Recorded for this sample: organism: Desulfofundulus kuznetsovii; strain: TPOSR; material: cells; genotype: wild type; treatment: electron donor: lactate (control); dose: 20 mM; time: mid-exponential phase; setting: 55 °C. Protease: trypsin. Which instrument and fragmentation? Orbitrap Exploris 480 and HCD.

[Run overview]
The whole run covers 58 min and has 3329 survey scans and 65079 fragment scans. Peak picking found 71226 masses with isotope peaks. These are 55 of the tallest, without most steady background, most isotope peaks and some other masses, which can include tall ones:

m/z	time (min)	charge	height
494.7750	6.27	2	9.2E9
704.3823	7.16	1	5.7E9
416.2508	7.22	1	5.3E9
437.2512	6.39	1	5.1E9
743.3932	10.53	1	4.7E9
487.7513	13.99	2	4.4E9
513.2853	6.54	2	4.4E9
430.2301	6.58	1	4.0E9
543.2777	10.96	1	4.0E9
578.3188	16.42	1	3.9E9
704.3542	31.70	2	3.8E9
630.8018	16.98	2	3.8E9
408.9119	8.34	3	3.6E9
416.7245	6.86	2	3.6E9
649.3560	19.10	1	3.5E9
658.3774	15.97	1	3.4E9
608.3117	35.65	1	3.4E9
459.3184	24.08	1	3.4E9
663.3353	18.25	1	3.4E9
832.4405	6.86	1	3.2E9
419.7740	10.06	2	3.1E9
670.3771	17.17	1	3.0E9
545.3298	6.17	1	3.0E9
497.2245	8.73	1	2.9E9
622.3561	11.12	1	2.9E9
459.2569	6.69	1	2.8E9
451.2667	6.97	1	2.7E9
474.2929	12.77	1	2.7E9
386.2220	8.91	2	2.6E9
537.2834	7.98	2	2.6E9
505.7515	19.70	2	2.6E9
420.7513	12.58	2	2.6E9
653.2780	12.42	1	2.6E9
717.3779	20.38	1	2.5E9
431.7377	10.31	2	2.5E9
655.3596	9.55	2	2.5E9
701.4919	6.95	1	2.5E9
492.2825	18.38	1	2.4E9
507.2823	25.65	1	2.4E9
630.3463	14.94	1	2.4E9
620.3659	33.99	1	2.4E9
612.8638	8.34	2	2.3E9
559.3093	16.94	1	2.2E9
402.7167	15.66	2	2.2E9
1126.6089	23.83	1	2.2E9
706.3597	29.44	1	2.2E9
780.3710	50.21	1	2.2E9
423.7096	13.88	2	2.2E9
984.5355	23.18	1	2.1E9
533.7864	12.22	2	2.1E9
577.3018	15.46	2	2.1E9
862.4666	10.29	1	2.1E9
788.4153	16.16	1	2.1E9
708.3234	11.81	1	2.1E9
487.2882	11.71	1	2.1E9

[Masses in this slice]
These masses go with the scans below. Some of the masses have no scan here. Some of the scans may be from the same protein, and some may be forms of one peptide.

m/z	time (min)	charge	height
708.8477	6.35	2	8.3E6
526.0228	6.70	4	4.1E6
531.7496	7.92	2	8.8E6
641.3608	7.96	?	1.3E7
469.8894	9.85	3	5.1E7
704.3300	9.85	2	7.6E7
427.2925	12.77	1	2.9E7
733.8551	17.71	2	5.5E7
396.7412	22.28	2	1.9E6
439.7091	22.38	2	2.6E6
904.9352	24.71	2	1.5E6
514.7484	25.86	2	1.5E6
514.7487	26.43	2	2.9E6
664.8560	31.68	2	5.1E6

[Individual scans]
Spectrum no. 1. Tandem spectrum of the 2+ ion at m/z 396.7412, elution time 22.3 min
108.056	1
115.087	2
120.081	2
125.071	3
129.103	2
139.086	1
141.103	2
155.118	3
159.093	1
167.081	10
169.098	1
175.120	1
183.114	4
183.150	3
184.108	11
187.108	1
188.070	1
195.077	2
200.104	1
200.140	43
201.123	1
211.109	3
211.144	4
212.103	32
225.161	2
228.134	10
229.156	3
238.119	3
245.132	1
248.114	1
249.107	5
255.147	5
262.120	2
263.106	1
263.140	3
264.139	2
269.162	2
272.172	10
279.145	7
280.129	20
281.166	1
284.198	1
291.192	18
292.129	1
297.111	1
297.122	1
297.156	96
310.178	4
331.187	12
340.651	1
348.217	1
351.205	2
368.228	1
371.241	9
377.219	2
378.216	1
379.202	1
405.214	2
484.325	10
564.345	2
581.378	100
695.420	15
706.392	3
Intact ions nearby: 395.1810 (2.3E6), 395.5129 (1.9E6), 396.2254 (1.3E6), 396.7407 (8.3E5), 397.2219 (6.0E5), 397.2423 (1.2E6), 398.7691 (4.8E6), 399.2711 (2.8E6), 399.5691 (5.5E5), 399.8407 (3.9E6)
Proposed peptide: PNPLVPR [99%]
Identified fragments: 175.120 y1+, 272.172 y2+, 371.241 y3+, 484.325 y4+, 581.378 y5+, 291.192 y5++, 695.420 y6+, 348.217 y6++, 212.103 b2+, 255.147 y2-NH3+, 195.077 b2-NH3+, 292.129 b3-NH3+, 405.214 b4-NH3+, 184.108 a2+, 183.150 int. PL-CO, 211.144 int. PL

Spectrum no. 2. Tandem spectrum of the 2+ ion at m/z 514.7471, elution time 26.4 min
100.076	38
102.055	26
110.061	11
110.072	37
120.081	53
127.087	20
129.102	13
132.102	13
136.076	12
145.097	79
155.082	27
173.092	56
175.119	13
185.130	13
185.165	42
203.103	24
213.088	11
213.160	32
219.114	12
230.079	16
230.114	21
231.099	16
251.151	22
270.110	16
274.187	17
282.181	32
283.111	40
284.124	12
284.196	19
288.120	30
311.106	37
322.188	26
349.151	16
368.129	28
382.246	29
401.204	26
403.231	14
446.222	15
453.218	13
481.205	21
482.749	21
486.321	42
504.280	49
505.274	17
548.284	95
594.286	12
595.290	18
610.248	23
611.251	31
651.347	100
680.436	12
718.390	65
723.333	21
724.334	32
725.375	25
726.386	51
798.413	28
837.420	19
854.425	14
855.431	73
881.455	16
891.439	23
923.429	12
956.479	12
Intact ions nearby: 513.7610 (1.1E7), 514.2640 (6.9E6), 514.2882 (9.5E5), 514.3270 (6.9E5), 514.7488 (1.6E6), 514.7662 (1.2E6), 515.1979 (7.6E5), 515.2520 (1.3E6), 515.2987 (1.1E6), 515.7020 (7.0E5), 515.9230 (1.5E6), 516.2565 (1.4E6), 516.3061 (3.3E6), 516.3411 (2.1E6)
Proposed peptide: M[+15.9949]YGIPEFR [99%]
Identified fragments: 175.119 y1+, 322.188 y2+, 548.284 y4+, 718.390 y6+, 881.455 y7+, 311.106 b2+, 368.129 b3+, 283.111 a2+, 482.749 prec-CH4SO++, 102.055 immonium E, 120.081 immonium F, 136.076 immonium Y

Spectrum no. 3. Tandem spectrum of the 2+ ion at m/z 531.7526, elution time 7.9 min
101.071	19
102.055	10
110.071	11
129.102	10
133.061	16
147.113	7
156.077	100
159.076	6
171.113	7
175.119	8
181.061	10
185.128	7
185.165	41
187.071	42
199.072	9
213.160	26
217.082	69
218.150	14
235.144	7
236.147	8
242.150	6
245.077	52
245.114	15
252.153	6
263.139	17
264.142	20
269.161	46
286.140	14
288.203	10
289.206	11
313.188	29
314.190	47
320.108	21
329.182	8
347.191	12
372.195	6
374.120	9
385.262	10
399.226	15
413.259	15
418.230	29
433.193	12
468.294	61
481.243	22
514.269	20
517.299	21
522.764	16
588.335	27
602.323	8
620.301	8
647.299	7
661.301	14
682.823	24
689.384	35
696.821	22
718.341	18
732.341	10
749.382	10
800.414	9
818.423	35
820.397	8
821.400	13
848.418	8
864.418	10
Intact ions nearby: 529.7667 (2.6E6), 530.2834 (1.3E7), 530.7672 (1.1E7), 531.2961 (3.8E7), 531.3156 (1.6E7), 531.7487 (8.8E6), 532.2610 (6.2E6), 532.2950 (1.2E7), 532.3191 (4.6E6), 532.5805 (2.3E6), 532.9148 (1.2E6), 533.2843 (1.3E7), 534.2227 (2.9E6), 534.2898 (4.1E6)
Proposed peptide: DEETAVAEAK [99%]
Identified fragments: 147.113 y1+, 218.150 y2+, 347.191 y3+, 418.230 y4+, 517.299 y5+, 588.335 y6+, 689.384 y7+, 818.423 y8+, 245.077 b2+, 374.120 b3+, 129.102 y1-H2O+, 329.182 y3-H2O+, 800.414 y8-H2O+, 217.082 a2+, 242.150 int. AVA, 102.055 immonium E

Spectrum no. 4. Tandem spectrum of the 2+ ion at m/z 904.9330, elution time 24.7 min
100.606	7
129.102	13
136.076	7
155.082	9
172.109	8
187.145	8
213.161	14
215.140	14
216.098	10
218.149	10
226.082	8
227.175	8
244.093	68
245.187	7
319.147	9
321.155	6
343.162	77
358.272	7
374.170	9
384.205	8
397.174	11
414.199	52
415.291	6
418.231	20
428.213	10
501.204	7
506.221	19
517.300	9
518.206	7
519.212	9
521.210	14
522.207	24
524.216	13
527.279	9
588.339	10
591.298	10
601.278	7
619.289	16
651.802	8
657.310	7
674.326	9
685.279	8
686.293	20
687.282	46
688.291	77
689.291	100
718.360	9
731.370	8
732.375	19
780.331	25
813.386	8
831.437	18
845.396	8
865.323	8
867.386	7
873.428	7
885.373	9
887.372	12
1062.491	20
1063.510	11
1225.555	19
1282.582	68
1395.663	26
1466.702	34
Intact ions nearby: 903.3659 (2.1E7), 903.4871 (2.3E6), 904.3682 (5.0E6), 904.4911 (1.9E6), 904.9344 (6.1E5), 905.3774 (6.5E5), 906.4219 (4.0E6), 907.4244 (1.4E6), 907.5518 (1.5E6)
Against scan 3, this peptide measures about 746.36 Da heavier. Recurring here: that scan's y2+, y4+, y5+ and y6+.
Proposed peptide: NEVALGYDEETAVAEAK [99%]
Identified fragments: 218.149 y2+, 418.231 y4+, 517.300 y5+, 588.339 y6+, 1062.491 y10+, 1225.555 y11+, 1282.582 y12+, 1395.663 y13+, 1466.702 y14+, 244.093 b2+, 343.162 b3+, 414.199 b4+, 527.279 b5+, 129.102 y1-H2O+, 226.082 b2-H2O+, 397.174 b4-NH3+, 216.098 a2+, 136.076 immonium Y

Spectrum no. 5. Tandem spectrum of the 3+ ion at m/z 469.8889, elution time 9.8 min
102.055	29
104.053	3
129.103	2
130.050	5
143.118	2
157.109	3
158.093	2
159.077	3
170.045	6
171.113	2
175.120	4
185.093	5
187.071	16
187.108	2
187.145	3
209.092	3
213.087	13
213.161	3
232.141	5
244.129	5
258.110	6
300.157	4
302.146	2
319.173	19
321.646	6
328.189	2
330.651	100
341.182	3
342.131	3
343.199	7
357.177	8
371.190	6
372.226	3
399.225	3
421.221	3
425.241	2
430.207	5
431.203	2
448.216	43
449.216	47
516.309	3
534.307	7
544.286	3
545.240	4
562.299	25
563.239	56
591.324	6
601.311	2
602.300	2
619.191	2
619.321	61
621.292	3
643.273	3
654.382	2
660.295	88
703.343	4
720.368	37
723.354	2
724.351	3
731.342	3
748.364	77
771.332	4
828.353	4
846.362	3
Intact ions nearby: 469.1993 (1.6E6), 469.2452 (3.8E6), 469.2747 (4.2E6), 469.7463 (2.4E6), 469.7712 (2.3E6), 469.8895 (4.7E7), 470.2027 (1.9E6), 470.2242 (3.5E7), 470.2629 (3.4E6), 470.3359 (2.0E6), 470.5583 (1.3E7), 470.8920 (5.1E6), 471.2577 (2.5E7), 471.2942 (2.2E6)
Proposed peptide: RYELGEPDESGR [99%]
Identified fragments: 175.120 y1+, 232.141 y2+, 319.173 y3+, 448.216 y4+, 563.239 y5+, 660.295 y6+, 330.651 y6++, 846.362 y8+, 449.216 b3+, 562.299 b4+, 619.321 b5+, 748.364 b6+, 157.109 y1-H2O+, 158.093 y1-NH3+, 302.146 y3-NH3+, 430.207 y4-H2O+, 643.273 y6-NH3+, 321.646 y6-H2O++, 771.332 y7-H2O+, 828.353 y8-H2O+, 431.203 b3-H2O+, 544.286 b4-H2O+, 601.311 b5-H2O+, 602.300 b5-NH3+, 731.342 b6-NH3+, 421.221 a3+, 534.307 a4+, 591.324 a5+, 720.368 a6+, 143.118 int. LG-CO, 159.077 int. GE-CO, 171.113 int. LG, 185.093 int. PD-CO, 187.071 int. GE, 213.087 int. PD, 300.157 int. ELG, 342.131 int. EPD, 102.055 immonium E

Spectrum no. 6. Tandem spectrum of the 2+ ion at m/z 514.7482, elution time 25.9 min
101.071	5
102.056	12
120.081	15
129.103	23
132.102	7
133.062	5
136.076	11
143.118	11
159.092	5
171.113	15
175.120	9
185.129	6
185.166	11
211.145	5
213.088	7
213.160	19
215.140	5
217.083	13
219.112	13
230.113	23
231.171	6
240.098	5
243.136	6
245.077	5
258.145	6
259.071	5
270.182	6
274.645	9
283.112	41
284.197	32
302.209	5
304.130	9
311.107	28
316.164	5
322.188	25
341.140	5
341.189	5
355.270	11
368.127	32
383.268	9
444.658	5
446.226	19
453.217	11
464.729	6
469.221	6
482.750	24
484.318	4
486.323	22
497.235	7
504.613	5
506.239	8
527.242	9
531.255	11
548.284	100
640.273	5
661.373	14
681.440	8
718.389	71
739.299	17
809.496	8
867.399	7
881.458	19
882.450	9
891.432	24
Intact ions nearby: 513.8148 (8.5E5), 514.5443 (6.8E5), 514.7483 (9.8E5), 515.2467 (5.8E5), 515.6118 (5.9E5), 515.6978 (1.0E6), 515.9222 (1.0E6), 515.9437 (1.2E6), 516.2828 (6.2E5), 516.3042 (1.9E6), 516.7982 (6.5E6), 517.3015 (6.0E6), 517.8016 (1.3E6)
Same precursor as scan 2. Shared peaks include that scan's b2+, b3+, y1+, y2+, y4+, y6+ and y7+.
Proposed peptide: M[+15.9949]YGIPEFR [99%]
Identified fragments: 175.120 y1+, 322.188 y2+, 548.284 y4+, 274.645 y4++, 661.373 y5+, 718.389 y6+, 881.458 y7+, 311.107 b2+, 368.127 b3+, 531.255 y4-NH3+, 304.130 b3-CH4SO+, 283.112 a2+, 482.750 prec-CH4SO++, 506.239 prec-NH3++, 143.118 int. GI-CO, 171.113 int. GI, 211.145 int. IP, 102.056 immonium E, 120.081 immonium F, 136.076 immonium Y

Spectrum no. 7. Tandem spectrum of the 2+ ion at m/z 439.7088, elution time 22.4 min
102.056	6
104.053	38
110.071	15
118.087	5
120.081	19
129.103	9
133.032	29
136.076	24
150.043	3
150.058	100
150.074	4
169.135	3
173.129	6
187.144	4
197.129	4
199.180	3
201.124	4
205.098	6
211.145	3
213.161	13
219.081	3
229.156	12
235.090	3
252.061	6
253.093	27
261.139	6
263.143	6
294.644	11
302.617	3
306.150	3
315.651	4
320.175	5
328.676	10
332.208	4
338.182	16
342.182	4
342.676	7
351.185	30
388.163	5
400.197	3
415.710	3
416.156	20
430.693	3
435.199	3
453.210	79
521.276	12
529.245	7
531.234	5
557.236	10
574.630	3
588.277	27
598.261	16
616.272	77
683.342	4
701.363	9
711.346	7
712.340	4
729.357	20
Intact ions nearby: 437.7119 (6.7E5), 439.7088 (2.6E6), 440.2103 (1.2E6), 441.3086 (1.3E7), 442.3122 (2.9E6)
Proposed peptide: SIHDYLM [95%]
Identified fragments: 150.058 y1+, 263.143 y2+, 201.124 b2+, 338.182 b3+, 453.210 b4+, 616.272 b5+, 729.357 b6+, 320.175 b3-H2O+, 435.199 b4-H2O+, 598.261 b5-H2O+, 711.346 b6-H2O+, 173.129 a2+, 588.277 a5+, 701.363 a6+, 253.093 int. HD, 416.156 int. HDY, 529.245 int. IHDY, 104.053 immonium M, 110.071 immonium H, 136.076 immonium Y

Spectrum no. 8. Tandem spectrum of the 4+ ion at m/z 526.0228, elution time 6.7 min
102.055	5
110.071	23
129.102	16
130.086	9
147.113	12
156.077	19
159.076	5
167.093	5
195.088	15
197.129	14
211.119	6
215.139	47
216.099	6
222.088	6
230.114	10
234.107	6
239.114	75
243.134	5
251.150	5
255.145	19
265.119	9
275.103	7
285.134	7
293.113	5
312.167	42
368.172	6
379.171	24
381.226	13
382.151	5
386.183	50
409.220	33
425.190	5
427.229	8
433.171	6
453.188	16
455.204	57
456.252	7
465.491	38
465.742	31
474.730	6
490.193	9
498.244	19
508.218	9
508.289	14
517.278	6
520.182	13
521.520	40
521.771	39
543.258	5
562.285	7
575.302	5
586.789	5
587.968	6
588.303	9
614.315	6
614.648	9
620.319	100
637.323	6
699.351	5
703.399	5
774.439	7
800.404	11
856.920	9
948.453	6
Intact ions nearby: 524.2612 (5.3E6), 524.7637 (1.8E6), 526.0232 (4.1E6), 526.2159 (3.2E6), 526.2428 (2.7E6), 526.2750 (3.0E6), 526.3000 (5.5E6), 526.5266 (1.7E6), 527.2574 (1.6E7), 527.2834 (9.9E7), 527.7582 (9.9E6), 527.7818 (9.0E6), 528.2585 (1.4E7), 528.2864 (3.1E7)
Proposed peptide: ELPARHEEVEHAKEEGIK [90%]
Identified fragments: 147.113 y1+, 575.302 y5+, 703.399 y6+, 774.439 y7+, 456.252 y8++, 699.351 y12++, 587.968 y15+++, 620.319 y16+++, 465.491 y16++++, 243.134 b2+, 129.102 y1-H2O+, 130.086 y1-NH3+, 586.789 b10-H2O++, 102.055 a1+, 215.139 a2+, 521.520 prec-H2O++++, 521.771 prec-NH3++++, 110.071 immonium H, 465.742 y16++++ M+1, 588.303 y15+++ M+1

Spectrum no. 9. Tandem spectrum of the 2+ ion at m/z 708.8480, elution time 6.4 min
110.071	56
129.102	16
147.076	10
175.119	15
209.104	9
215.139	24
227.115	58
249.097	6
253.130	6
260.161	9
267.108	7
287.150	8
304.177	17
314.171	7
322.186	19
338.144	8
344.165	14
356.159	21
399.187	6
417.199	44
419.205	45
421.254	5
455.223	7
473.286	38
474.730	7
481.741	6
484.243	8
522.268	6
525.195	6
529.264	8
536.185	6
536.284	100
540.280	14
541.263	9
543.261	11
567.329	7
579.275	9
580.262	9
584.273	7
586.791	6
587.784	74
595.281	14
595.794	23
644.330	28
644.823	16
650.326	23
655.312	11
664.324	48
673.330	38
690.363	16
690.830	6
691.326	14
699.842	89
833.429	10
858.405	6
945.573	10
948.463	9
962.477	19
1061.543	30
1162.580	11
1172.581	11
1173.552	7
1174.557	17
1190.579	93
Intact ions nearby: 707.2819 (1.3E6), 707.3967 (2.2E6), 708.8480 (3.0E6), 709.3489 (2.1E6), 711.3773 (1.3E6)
Proposed peptide: ELPARHEEVEHA [99%]
Identified fragments: 227.115 y2+, 356.159 y3+, 455.223 y4+, 584.273 y5+, 1174.557 y10+, 587.784 y10++, 644.330 y11++, 567.329 b5+, 833.429 b7+, 962.477 b8+, 481.741 b8++, 1061.543 b9+, 1190.579 b10+, 595.794 b10++, 664.324 b11++, 209.104 y2-H2O+, 338.144 y3-H2O+, 579.275 y10-NH3++, 522.268 b9-H2O++, 1172.581 b10-H2O+, 1173.552 b10-NH3+, 586.791 b10-H2O++, 655.312 b11-H2O++, 215.139 a2+, 699.842 prec-H2O++, 249.097 int. HE-H2O, 267.108 int. HE, 110.071 immonium H

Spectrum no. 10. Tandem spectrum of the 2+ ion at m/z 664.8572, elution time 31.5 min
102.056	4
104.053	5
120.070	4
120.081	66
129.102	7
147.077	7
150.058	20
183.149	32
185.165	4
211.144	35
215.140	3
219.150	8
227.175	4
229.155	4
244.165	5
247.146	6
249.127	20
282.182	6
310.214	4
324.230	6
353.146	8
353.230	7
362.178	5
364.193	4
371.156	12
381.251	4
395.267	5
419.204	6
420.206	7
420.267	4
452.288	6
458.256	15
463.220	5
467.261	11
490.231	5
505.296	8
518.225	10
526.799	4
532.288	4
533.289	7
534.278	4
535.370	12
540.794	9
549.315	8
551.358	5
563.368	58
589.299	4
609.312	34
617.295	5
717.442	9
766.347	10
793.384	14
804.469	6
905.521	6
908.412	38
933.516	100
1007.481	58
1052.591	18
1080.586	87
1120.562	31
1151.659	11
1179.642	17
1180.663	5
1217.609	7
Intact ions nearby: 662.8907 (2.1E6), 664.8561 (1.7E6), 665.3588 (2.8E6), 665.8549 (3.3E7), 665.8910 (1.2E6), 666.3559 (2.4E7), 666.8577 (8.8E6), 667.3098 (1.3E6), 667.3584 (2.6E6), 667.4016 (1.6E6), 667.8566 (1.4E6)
Proposed peptide: RPVPIPGSEFVM [99%]
Identified fragments: 150.058 y1+, 249.127 y2+, 766.347 y7+, 353.230 b3+, 563.368 b5+, 717.442 b7+, 804.469 b8+, 933.516 b9+, 467.261 b9++, 1080.586 b10+, 540.794 b10++, 458.256 b9-H2O++, 532.288 b10-NH3++, 535.370 a5+, 905.521 a9+, 1052.591 a10+, 183.149 int. PI-CO, 211.144 int. PI, 219.150 int. FV-CO, 247.146 int. FV, 310.214 int. VPI, 371.156 int. PGSE, 463.220 int. SEFV, 518.225 int. PGSEF, 617.295 int. PGSEFV, 102.056 immonium E, 104.053 immonium M, 120.081 immonium F

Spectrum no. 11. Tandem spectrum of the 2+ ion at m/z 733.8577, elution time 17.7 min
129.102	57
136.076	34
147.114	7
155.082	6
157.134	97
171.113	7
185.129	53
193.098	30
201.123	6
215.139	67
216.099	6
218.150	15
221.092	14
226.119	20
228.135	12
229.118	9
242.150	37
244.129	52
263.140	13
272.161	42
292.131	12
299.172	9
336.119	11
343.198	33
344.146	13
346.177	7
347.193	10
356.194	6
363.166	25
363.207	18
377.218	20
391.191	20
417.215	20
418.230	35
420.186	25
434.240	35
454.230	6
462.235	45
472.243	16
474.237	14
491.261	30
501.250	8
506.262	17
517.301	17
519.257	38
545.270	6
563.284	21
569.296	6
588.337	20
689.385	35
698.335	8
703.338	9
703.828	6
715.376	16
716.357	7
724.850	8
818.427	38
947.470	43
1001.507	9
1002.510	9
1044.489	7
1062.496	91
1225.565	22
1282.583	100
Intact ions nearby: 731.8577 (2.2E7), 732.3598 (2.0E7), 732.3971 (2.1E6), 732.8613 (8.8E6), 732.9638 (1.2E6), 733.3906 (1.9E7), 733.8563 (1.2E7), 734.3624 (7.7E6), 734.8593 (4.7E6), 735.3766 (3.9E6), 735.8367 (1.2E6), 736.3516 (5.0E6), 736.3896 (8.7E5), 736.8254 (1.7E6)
Compared with scan 4, this peptide measures about 342.15 Da lighter. The peaks in common include that scan's y2+, y4+, y5+, y6+, y10+, y11+ and y12+. Shifted by that mass: that scan's b5+ to 185.129 (b2+ here).
Proposed peptide: ALGYDEETAVAEAK [99%]
Identified fragments: 147.114 y1+, 218.150 y2+, 347.193 y3+, 418.230 y4+, 517.301 y5+, 588.337 y6+, 689.385 y7+, 818.427 y8+, 947.470 y9+, 474.237 y9++, 1062.496 y10+, 1225.565 y11+, 1282.583 y12+, 698.335 y13++, 185.129 b2+, 242.150 b3+, 129.102 y1-H2O+, 201.123 y2-NH3+, 1044.489 y10-H2O+, 157.134 a2+, 724.850 prec-H2O++, 171.113 int. LG, 193.098 int. GY-CO, 221.092 int. GY, 272.161 int. TAV, 336.119 int. GYD, 343.198 int. TAVA, 136.076 immonium Y

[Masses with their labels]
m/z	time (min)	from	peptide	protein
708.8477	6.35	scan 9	ELPARHEEVEHA	Glutamate synthase (NADPH/NADH) small chain (A0A1M5AHX4)
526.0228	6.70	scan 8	ELPARHEEVEHAKEEGIK	Glutamate synthase (NADPH/NADH) small chain (A0A1M5AHX4)
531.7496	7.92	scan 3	DEETAVAEAK	Glutamate synthase (NADPH/NADH) small chain (A0A1M5AHX4)
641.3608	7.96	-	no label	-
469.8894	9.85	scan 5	RYELGEPDESGR	Glutamate synthase (NADPH/NADH) small chain (A0A1M5AHX4)
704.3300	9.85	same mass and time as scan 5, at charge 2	RYELGEPDESGR	Glutamate synthase (NADPH/NADH) small chain (A0A1M5AHX4)
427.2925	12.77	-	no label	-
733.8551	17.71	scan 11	ALGYDEETAVAEAK	Glutamate synthase (NADPH/NADH) small chain (A0A1M5AHX4)
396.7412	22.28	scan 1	PNPLVPR	Glutamate synthase (NADPH/NADH) small chain (A0A1M5AHX4)
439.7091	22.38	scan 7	SIHDYLM	Glutamate synthase (NADPH/NADH) small chain (A0A1M5AHX4)
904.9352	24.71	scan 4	NEVALGYDEETAVAEAK	Glutamate synthase (NADPH/NADH) small chain (A0A1M5AHX4)
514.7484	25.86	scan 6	M[+15.9949]YGIPEFR	Glutamate synthase (NADPH/NADH) small chain (A0A1M5AHX4)
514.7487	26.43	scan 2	M[+15.9949]YGIPEFR	Glutamate synthase (NADPH/NADH) small chain (A0A1M5AHX4)
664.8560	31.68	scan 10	RPVPIPGSEFVM	Glutamate synthase (NADPH/NADH) small chain (A0A1M5AHX4)

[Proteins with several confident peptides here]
- Scans 1, 2, 3, 4, 5, 6, 7, 8, 9, 10 and 11: 10 peptides of Glutamate synthase (NADPH/NADH) small chain (SAMN02745218_01905, A0A1M5AHX4, Desulfofundulus australicus). These scans cover residues 27-43, 183-190, 321-338, 363-374, 376-387, 400-406 and 459-465 of its 469 residues.